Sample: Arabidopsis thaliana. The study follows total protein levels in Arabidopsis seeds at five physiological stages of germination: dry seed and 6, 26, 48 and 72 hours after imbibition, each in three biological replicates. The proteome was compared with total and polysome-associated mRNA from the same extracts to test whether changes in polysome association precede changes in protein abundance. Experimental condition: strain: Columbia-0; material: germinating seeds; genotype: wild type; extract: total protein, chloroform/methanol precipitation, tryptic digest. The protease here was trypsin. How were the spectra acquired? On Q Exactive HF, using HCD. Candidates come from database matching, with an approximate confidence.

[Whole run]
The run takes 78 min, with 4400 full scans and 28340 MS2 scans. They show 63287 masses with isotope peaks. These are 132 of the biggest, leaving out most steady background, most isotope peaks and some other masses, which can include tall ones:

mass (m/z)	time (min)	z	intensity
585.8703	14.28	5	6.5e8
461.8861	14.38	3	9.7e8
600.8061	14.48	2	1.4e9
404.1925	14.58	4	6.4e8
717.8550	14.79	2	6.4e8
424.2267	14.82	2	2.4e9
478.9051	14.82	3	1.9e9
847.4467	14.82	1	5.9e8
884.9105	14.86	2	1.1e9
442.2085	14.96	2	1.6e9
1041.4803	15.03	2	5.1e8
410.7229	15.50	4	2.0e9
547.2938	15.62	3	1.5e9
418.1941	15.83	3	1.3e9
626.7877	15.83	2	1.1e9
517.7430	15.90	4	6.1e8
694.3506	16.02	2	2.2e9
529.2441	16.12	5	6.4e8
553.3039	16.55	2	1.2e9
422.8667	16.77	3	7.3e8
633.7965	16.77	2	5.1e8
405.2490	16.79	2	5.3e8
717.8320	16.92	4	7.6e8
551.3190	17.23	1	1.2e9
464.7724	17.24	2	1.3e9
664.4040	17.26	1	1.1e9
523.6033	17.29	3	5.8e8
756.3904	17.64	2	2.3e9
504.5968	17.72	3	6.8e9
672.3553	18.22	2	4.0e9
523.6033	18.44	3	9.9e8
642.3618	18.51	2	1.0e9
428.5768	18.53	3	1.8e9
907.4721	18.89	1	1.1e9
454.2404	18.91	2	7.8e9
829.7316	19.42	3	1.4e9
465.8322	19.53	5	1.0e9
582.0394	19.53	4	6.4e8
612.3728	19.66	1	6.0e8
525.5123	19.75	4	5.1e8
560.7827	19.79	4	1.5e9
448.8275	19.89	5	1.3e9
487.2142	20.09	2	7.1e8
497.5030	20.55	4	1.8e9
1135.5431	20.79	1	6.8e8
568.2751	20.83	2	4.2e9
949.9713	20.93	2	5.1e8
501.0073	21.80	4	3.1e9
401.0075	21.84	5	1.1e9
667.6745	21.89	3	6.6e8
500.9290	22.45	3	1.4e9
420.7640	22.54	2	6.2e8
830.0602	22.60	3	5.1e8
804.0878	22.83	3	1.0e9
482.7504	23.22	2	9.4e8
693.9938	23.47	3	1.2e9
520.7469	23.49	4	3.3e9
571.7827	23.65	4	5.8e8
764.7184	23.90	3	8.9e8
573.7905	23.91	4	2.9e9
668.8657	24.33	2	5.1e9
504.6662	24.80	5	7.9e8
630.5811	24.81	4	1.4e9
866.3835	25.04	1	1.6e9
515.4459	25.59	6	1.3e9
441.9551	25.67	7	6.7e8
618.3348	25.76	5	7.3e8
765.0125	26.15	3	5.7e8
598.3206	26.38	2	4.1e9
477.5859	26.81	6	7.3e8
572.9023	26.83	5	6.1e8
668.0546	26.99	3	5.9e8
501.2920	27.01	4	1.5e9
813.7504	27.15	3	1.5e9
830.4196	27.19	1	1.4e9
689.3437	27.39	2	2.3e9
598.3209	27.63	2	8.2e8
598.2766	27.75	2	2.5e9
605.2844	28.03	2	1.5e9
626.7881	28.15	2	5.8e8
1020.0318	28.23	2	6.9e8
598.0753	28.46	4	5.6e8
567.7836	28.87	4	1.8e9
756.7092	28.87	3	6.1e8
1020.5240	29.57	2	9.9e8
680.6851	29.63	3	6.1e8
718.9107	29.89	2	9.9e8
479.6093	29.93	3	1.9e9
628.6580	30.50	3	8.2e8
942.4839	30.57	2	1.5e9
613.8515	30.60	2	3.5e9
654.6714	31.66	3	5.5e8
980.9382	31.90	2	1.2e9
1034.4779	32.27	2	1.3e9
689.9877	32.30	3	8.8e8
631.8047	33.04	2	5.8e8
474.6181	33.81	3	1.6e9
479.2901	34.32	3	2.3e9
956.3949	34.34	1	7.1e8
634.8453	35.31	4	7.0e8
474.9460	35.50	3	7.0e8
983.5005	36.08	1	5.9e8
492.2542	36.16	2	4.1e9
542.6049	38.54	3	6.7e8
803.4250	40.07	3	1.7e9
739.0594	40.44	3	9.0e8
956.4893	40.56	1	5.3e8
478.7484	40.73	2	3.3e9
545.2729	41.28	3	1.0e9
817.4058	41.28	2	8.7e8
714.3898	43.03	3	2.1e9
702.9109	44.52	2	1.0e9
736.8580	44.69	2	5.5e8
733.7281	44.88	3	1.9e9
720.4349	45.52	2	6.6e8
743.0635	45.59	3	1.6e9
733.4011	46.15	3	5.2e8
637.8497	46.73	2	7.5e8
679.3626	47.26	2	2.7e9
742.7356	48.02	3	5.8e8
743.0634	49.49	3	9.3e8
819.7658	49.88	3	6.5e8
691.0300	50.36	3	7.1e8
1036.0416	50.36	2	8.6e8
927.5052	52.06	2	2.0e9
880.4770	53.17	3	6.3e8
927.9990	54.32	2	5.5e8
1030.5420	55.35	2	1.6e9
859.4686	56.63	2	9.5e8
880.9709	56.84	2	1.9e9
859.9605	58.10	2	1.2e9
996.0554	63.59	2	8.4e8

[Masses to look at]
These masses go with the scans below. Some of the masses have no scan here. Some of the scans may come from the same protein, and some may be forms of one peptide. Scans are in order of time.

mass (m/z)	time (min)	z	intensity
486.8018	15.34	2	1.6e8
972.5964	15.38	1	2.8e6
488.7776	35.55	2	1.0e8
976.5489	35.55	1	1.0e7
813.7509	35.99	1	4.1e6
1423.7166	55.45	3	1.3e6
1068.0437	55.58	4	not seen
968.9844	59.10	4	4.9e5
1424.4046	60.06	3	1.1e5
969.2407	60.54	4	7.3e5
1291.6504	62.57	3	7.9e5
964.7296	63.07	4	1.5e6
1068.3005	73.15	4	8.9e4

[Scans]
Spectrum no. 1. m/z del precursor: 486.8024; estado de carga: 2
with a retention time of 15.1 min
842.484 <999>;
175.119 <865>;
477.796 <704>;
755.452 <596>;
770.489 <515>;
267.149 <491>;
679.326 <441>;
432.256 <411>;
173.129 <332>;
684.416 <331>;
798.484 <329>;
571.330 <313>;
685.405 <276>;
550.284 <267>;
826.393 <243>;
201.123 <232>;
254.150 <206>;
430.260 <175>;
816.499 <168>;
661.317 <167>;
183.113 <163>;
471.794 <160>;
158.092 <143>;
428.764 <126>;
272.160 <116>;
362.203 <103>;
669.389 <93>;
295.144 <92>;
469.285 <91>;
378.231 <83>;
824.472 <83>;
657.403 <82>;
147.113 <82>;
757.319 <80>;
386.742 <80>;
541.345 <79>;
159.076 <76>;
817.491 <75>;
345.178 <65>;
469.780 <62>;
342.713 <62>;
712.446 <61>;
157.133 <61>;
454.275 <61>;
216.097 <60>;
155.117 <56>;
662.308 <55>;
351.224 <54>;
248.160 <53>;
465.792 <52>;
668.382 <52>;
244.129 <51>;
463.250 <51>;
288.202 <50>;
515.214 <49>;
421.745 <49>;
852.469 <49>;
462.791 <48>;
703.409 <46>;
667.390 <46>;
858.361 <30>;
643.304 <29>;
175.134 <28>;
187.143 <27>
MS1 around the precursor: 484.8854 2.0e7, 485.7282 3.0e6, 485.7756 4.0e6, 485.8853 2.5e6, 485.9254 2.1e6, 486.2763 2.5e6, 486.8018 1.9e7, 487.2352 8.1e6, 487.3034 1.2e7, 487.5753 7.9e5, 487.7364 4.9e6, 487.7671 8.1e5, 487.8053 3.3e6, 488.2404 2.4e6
Candidate peptides:
1. LSALRGSIR (0.99)
Source protein: 12S seed storage protein CRA1 (CRA1, P15455) (or a close relative)
Annotated peaks:
158.092,y1-NH3
159.076,int. SA
173.129,a2
175.119,y1
183.113,b2-H2O
201.123,b2
254.150,b3-H2O
272.160,b3
288.202,y2
342.713,y6-NH3++
351.224,y6++
378.231,y7-NH3++
386.742,y7++
421.745,y8-NH3++
430.260,y8++
432.256,y4
477.796,p-H2O++
541.345,b5
571.330,y5-NH3
657.403,a7
667.390,b7-H2O
684.416,y6-NH3
685.405,b7
755.452,y7-NH3
770.489,a8
798.484,b8
842.484,y8-NH3
Another precursor seems to contribute: FFESTNTK [z=2] - y1 147.113, y2 248.160, b2 295.144, y3 362.203, y4 463.250, y5 550.284, y6 679.326, y7 826.393

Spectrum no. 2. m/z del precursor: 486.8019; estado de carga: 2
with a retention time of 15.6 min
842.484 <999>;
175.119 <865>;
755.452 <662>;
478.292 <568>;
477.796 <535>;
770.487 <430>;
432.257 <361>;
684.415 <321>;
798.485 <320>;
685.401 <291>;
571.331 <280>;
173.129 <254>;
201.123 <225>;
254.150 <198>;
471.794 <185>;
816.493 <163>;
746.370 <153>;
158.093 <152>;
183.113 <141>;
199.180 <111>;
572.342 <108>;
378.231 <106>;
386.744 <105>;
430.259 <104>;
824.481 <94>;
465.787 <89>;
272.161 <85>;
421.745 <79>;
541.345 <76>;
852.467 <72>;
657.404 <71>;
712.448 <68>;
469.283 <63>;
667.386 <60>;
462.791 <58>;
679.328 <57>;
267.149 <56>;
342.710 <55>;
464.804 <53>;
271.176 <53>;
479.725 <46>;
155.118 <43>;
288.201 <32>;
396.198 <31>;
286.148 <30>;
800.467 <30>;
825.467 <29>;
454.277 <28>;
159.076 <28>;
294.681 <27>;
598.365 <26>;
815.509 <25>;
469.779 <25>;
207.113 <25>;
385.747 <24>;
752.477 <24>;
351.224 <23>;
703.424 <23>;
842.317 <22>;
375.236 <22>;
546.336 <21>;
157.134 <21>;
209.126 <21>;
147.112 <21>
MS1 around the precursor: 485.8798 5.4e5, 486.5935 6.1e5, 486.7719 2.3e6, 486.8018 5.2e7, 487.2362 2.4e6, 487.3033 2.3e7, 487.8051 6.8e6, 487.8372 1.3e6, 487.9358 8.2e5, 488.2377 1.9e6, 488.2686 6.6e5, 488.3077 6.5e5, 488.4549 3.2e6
Same precursor as scan 1. Recurring here: that scan's b7, b8, y1, y2, y4, y6++, y7++ and y8++.
Candidate peptides:
1. LSALRGSIR (0.99)
Source protein: 12S seed storage protein CRA1 (CRA1, P15455) (or a close relative)
Annotated peaks:
158.093,y1-NH3
159.076,int. SA
173.129,a2
175.119,y1
183.113,b2-H2O
201.123,b2
254.150,b3-H2O
271.176,b5++
272.161,b3
288.201,y2
294.681,y5++
342.710,y6-NH3++
351.224,y6++
375.236,y3
378.231,y7-NH3++
386.744,y7++
421.745,y8-NH3++
430.259,y8++
432.257,y4
477.796,p-H2O++
478.292,p-NH3++
541.345,b5
571.331,y5-NH3
598.365,b6
657.404,a7
667.386,b7-H2O
684.415,y6-NH3
685.401,b7
755.452,y7-NH3
770.487,a8
798.485,b8
842.484,y8-NH3

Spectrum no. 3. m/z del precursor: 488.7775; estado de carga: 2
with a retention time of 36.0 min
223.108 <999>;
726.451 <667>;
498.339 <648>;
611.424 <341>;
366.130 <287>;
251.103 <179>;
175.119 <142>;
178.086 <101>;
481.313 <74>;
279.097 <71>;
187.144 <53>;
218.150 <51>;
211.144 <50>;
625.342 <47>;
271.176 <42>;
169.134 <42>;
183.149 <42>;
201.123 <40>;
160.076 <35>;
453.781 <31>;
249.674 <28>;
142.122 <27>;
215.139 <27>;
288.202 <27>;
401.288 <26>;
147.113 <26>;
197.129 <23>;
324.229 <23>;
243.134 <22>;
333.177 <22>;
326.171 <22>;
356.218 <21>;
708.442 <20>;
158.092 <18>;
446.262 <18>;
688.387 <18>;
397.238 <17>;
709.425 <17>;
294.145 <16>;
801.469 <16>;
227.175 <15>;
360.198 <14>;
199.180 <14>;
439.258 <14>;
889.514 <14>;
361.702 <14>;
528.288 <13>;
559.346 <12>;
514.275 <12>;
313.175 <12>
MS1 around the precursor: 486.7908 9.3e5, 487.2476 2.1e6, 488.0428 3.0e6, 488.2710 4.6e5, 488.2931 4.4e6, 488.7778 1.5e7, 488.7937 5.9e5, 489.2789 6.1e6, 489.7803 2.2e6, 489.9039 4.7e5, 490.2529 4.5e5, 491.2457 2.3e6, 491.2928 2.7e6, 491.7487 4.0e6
Candidate peptides:
1. SYDLPILR (0.99)
Source protein: 12S seed storage protein CRA1 (CRA1, P15455)
Annotated peaks:
158.092,y1-NH3
175.119,y1
183.149,int. LP-CO
199.180,int. IL-CO
211.144,int. LP
223.108,a2
227.175,int. IL
249.674,y4++
251.103,b2
271.176,y2-NH3
279.097,int. YD
288.202,y2
324.229,int. LPI
326.171,int. DLP
366.130,b3
401.288,y3
439.258,int. DLPI
481.313,y4-NH3
498.339,y4
611.424,y5
708.442,y6-H2O
709.425,y6-NH3
726.451,y6
889.514,y7

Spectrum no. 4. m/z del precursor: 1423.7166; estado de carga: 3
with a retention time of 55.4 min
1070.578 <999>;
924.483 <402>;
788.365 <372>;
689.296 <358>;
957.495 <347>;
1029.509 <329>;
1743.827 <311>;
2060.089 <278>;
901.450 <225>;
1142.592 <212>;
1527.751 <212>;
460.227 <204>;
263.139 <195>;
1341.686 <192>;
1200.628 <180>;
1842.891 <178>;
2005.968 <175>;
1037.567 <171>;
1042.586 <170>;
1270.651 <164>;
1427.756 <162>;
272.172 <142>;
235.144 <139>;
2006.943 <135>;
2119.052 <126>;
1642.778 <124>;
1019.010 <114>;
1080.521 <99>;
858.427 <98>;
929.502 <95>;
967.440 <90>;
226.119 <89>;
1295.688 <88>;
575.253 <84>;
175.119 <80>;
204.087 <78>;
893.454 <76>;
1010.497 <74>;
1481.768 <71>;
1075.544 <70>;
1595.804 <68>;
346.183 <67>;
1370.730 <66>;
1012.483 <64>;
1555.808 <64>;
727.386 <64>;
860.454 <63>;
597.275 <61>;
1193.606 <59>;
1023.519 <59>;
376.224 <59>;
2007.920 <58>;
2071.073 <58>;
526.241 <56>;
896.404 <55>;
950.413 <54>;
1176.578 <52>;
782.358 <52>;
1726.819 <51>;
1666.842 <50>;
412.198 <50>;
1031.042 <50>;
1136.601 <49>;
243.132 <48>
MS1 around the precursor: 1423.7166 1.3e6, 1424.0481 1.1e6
Candidate peptides:
1. GSIRQNAMVLPQWNANANAILYVTDGEAQIQIVNDNGNR via the M+1 peak (0.98)
Source protein: 12S seed storage protein CRA1 (CRA1, P15455)
Annotated peaks:
175.119,y1
226.119,int. PQ
263.139,b5-NH3++
346.183,y3
376.224,int. LYV
412.198,int. PQW
460.227,y4
526.241,int. PQWN
575.253,y5
597.275,int. PQWNA
689.296,y6
727.386,b7
788.365,y7
858.427,b8
901.450,y8
929.502,a9
957.495,b9
1010.497,b19-NH3++
1012.483,y9-NH3
1019.010,b19++
1029.509,y9
1042.586,a10
1070.578,b10
1075.544,b20++
1142.592,y10
1270.651,y11
1295.688,b12
1341.686,y12
1481.768,b13
1527.751,y14
1595.804,b14
1642.778,y15
1666.842,b15
1743.827,y16
1842.891,y17
2005.968,y18
2119.052,y19

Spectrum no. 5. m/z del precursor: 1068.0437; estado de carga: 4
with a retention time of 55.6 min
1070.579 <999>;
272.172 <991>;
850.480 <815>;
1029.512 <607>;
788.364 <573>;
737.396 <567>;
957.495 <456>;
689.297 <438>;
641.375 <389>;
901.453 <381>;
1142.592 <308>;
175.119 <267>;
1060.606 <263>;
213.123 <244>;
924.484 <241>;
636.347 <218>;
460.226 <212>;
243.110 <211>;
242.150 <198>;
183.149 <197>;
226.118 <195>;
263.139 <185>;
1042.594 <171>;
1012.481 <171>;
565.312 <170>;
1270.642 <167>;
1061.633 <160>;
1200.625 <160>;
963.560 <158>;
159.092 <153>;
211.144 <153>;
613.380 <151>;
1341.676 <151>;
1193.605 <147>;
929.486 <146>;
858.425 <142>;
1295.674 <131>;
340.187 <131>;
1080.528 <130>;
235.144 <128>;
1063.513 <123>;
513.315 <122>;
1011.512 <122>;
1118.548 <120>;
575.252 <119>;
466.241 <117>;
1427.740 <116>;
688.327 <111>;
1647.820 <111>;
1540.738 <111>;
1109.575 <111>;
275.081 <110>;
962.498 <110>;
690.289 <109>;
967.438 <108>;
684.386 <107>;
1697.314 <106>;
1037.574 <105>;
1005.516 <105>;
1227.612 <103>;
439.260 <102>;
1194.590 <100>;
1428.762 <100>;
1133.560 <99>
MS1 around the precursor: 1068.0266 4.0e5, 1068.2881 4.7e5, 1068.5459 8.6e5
Candidate peptides:
1. GSIRQNAMVLPQWNANANAILYVTDGEAQIQIVNDNGNR via the M+1 peak (0.70)
2. GSIRQNAMVLPQWNANAN[+0.9840]AILYVTDGEAQIQIVNDNGNR (0.05)
3. GSIRQNAMVLPQWNAN[+0.9840]ANAILYVTDGEAQIQIVNDNGNR (0.05)
4. GSIRQNAMVLPQWN[+0.9840]ANANAILYVTDGEAQIQIVNDNGNR (0.05)
The 1 Da shift has two readings: isotope or deamidation.
Source protein: 12S seed storage protein CRA1 (CRA1, P15455)
Annotated peaks (best match):
159.092,Imm-W
175.119,y1
183.149,int. LP-CO
211.144,int. LP
226.118,int. PQ
242.150,int. QI
243.110,int. QN
263.139,b5-NH3++
460.226,y4
575.252,y5
689.297,y6
788.364,y7
858.425,b8
901.453,y8
957.495,b9
1012.481,y9-NH3
1029.512,y9
1070.579,b10
1142.592,y10
1270.642,y11
1341.676,y12
1647.820,y30-NH3++

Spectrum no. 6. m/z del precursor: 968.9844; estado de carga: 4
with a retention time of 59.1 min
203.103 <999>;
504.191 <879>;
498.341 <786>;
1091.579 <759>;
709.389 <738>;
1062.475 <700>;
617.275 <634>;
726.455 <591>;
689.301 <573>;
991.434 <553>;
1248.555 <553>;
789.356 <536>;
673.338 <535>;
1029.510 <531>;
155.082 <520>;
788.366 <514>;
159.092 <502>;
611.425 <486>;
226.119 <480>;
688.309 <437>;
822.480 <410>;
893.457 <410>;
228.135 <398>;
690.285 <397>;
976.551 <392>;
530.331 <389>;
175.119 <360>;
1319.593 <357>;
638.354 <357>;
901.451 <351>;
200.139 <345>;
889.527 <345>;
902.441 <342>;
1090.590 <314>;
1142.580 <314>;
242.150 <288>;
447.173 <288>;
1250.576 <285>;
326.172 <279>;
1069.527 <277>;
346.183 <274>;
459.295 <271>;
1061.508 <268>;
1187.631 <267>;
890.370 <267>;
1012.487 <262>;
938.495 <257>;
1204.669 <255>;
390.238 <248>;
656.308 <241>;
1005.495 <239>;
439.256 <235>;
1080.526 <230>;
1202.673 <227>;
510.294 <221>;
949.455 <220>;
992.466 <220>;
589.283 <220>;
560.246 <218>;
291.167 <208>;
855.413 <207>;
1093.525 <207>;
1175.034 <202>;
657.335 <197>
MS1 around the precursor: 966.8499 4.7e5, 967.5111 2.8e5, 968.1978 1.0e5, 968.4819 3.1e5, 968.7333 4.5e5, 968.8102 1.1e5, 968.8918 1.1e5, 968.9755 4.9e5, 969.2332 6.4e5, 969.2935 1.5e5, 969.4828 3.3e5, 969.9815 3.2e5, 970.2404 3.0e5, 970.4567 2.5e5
Candidate peptides:
1. QNAM[+15.9949]VLPQWNANANAILYVTDGEAQIQIVNDNGNR via the M+2 peak (0.75)
2. something else (0.25)
Source protein: 12S seed storage protein CRA1 (CRA1, P15455), if the peptide is right
Annotated peaks:
159.092,Imm-W
175.119,y1
346.183,y3
560.246,b5
656.308,b6-NH3
673.338,b6
689.301,y6
788.366,y7
901.451,y8
1012.487,y9-NH3
1029.510,y9
1142.580,y10

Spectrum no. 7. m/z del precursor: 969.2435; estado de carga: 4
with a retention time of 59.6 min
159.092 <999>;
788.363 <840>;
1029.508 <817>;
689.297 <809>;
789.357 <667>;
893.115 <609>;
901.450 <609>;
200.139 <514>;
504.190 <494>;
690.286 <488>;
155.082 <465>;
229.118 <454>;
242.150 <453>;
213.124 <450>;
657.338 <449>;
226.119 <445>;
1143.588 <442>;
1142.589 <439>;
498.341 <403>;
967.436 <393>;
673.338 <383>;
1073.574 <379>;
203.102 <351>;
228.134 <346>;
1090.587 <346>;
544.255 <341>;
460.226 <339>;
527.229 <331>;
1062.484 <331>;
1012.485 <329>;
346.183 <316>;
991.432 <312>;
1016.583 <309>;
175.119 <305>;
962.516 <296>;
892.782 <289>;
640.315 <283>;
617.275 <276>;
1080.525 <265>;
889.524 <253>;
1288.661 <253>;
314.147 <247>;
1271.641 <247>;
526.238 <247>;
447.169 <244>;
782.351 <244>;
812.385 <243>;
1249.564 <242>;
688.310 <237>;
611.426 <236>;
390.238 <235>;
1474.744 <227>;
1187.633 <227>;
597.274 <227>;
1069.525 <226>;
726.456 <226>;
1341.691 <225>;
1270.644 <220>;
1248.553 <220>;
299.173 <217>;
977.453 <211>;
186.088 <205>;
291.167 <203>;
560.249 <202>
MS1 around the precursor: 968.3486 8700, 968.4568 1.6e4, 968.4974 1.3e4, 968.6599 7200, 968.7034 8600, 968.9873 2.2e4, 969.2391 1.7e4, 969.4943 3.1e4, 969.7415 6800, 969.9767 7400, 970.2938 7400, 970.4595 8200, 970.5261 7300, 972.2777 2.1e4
Candidate peptides:
1. QNAMVLPQW[+15.9949]NANANAILYVTDGEAQIQIVNDNGNR via the M+3 peak (0.60)
2. QNAMVLP[+15.9949]QWNANANAILYVTDGEAQIQIVNDNGNR via the M+3 peak (0.30)
The doubt is over which residue is modified.
Source protein: 12S seed storage protein CRA1 (CRA1, P15455)
Annotated peaks (best match):
159.092,Imm-W
175.119,y1
299.173,int. NAI
314.147,b3
346.183,y3
390.238,int. ILY
460.226,y4
527.229,b5-NH3
544.255,b5
640.315,b6-NH3
657.338,b6
689.297,y6
788.363,y7
901.450,y8
1012.485,y9-NH3
1029.508,y9
1142.589,y10
1143.588,y10 isotope
1270.644,y11
1271.641,y11 isotope
1341.691,y12

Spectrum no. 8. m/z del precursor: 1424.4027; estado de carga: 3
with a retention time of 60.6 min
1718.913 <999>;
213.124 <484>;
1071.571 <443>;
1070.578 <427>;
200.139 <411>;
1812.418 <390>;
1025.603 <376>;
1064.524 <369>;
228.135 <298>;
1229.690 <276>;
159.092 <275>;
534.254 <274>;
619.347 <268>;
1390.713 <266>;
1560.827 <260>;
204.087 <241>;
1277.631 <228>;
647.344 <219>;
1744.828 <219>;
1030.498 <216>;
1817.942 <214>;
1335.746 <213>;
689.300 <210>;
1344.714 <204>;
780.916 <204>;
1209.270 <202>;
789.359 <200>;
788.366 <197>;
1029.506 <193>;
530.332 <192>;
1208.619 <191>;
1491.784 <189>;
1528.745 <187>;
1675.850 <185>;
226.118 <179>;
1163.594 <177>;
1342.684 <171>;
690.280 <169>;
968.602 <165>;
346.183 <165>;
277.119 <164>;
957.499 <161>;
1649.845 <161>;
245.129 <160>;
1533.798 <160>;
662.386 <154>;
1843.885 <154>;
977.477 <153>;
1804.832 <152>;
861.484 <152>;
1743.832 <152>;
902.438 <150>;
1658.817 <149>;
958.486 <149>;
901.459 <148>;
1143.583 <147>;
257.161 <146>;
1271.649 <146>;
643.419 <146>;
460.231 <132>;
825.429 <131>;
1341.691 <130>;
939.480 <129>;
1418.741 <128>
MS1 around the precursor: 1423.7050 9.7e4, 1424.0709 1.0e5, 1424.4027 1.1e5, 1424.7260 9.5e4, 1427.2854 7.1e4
Candidate peptides:
1. GSIRQNAMVLPQWNANANAILYVTDGEAQIQIVN[+0.9840]DNGNR via the M+2 peak (0.35)
2. GSIRQNAMVLPQWNANANAILYVTDGEAQIQ[+0.9840]IVNDNGNR via the M+2 peak (0.35)
3. GSIRQNAMVLPQWNANANAILYVTDGEAQIQIVNDN[+0.9840]GNR via the M+2 peak (0.20)
Source protein: 12S seed storage protein CRA1 (CRA1, P15455)
Annotated peaks (best match):
159.092,Imm-W
346.183,y3
460.231,y4
690.280,y6
789.359,y7
825.429,b15-NH3++
902.438,y8
939.480,b9-H2O
957.499,b9
1030.498,y9
1070.578,b10
1143.583,y10
1271.649,y11
1342.684,y12
1390.713,b26-H2O++
1528.745,y14
1649.845,b15-NH3
1675.850,b31-NH3++
1744.828,y16
1843.885,y17

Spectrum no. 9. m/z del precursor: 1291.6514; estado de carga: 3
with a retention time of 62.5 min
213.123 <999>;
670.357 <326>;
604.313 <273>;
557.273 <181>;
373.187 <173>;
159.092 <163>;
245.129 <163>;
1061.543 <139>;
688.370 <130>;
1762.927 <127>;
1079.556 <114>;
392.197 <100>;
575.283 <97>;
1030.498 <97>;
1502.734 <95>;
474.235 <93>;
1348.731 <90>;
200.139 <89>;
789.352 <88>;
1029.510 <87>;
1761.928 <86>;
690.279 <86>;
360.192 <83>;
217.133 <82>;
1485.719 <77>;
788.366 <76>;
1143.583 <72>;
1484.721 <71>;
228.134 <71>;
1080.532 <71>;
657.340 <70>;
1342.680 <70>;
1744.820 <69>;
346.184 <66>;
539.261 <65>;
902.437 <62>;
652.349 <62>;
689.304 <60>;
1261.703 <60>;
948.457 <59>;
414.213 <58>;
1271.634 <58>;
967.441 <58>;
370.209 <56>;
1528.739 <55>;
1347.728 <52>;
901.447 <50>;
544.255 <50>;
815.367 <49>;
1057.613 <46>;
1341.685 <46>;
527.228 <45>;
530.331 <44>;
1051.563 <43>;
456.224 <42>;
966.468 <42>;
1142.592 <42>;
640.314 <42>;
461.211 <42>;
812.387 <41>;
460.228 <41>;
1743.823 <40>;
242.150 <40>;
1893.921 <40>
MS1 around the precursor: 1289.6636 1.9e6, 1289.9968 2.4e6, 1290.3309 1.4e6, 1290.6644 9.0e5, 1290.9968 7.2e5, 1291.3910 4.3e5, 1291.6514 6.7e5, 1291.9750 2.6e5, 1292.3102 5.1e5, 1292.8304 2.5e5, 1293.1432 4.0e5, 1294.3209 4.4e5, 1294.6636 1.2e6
Candidate peptides:
1. QNAMVLPQW[+15.9949]NANANAILYVTDGEAQIQIVNDNGNR via the M+2 peak (0.60)
2. QNAMVLP[+15.9949]QWNANANAILYVTDGEAQIQIVNDNGNR via the M+2 peak (0.30)
The doubt is over which residue is modified.
Source protein: 12S seed storage protein CRA1 (CRA1, P15455)
Annotated peaks (best match):
159.092,Imm-W
346.184,y3
460.228,y4
527.228,b5-NH3
544.255,b5
640.314,b6-NH3
657.340,b6
689.304,y6
788.366,y7
901.447,y8
1029.510,y9
1142.592,y10
1143.583,y21-NH3++
1341.685,y12
1342.680,y12 isotope
1743.823,y16
1744.820,y16 isotope

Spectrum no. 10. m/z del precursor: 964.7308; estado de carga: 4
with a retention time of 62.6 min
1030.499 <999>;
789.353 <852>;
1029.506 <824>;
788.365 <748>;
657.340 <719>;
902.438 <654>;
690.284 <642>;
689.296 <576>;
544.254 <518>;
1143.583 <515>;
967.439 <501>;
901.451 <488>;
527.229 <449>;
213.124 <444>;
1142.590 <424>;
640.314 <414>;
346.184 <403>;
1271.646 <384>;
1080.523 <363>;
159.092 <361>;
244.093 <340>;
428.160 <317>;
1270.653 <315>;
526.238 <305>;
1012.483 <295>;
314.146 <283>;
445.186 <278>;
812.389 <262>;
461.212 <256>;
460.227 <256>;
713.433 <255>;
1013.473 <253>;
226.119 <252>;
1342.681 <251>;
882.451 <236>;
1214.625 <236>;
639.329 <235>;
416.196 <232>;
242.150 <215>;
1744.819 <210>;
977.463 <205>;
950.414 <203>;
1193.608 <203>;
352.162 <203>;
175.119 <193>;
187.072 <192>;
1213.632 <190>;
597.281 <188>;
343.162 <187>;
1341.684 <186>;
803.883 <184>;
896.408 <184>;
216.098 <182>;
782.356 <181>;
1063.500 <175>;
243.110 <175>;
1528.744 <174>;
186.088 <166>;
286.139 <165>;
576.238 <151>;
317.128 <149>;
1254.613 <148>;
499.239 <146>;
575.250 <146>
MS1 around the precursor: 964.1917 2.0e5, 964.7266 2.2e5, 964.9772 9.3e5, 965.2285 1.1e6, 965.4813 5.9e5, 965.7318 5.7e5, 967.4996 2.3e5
Candidate peptides:
1. QNAMVLPQWNANANAILYVTDGEAQIQIVNDN[+0.9840]GNR (0.90)
Source protein: 12S seed storage protein CRA1 (CRA1, P15455)
Annotated peaks:
159.092,Imm-W
175.119,y1
186.088,int. NA
187.072,int. GE
226.119,int. PQ
242.150,int. QI
243.110,b2
314.146,b3
317.128,int. NAM
346.184,y3
416.196,int. NAMV
428.160,b4-NH3
445.186,b4
461.212,y4
526.238,b5-H2O
527.229,b5-NH3
544.254,b5
576.238,y5
597.281,int. PQWNA
639.329,b6-H2O
640.314,b6-NH3
657.340,b6
690.284,y6
789.353,y7
882.451,b8
902.438,y8
1012.483,y9-H2O
1013.473,y9-NH3
1030.499,y9
1143.583,y10
1254.613,y11-NH3
1271.646,y11
1342.681,y12
1528.744,y14
1744.819,y16

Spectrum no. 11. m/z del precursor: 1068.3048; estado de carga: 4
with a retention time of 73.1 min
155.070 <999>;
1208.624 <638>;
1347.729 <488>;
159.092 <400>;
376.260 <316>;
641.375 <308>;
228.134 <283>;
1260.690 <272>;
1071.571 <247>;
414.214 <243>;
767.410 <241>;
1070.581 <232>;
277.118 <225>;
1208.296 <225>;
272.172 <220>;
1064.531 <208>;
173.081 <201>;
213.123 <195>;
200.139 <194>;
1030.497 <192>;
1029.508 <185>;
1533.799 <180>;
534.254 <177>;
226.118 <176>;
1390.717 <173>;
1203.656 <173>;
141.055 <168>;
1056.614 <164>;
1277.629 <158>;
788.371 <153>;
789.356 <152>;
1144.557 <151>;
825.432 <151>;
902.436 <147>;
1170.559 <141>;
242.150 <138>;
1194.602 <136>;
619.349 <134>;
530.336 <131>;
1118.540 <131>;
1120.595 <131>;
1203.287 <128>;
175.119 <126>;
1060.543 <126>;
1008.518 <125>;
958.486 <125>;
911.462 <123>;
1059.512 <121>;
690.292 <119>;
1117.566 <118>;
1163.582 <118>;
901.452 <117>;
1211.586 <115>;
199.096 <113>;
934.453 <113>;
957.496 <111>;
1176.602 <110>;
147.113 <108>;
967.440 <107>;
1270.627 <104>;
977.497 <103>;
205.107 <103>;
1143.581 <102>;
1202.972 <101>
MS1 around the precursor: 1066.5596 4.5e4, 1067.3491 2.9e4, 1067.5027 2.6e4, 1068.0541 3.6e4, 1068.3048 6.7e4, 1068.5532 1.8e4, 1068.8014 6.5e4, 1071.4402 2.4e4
Candidate peptides:
1. GSIRQNAMVLPQWNANANAILYVTDGEAQIQIVNDN[+0.9840]GNR via the M+1 peak (0.40)
2. GSIRQNAMVLPQWNANANAILYVTDGEAQIQIVNDNGN[+0.9840]R via the M+1 peak (0.15)
3. GSIRQNAMVLPQWNANANAILYVTDGEAQIQIVN[+0.9840]DNGNR via the M+1 peak (0.05)
4. something else (0.40)
Source protein: 12S seed storage protein CRA1 (CRA1, P15455), if the peptide is right
Annotated peaks (best match):
159.092,Imm-W
175.119,y1
789.356,y7
902.436,y8
957.496,b9
1030.497,y9
1070.581,b10
1143.581,y10
1390.717,b26-H2O++

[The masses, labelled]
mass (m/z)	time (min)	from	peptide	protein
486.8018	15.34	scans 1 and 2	LSALRGSIR	CRA1 (or a close relative)
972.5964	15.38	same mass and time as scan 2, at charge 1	LSALRGSIR	CRA1 (or a close relative)
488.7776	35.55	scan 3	SYDLPILR	CRA1
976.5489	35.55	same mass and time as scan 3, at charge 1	SYDLPILR	CRA1
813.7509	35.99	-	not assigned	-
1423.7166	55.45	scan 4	GSIRQNAMVLPQWNANANAILYVTDGEAQIQIVNDNGNR via the M+1 peak	CRA1
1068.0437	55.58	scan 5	GSIRQNAMVLPQWNANANAILYVTDGEAQIQIVNDNGNR via the M+1 peak (uncertain)	CRA1
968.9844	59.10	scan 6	QNAM[+15.9949]VLPQWNANANAILYVTDGEAQIQIVNDNGNR via the M+2 peak (uncertain)	CRA1, if the peptide is right
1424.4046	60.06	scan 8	GSIRQNAMVLPQWNANANAILYVTDGEAQIQIVN[+0.9840]DNGNR via the M+2 peak (uncertain)	CRA1
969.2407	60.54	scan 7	QNAMVLPQW[+15.9949]NANANAILYVTDGEAQIQIVNDNGNR via the M+3 peak (site uncertain)	CRA1
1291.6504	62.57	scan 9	QNAMVLPQW[+15.9949]NANANAILYVTDGEAQIQIVNDNGNR via the M+2 peak (site uncertain)	CRA1
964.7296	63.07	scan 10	QNAMVLPQWNANANAILYVTDGEAQIQIVNDN[+0.9840]GNR	CRA1
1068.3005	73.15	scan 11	GSIRQNAMVLPQWNANANAILYVTDGEAQIQIVNDN[+0.9840]GNR via the M+1 peak (only a guess)	CRA1, if the peptide is right

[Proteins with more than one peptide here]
- Scans 1, 2, 3, 4, 5, 7, 8, 9 and 10: 4 peptides of 12S seed storage protein CRA1 (CRA1, P15455). These scans cover residues 318-325 and 329-372 of its 472 residues. 1 of the peptides could also come from a close relative. Scans 6 and 11 may belong here too.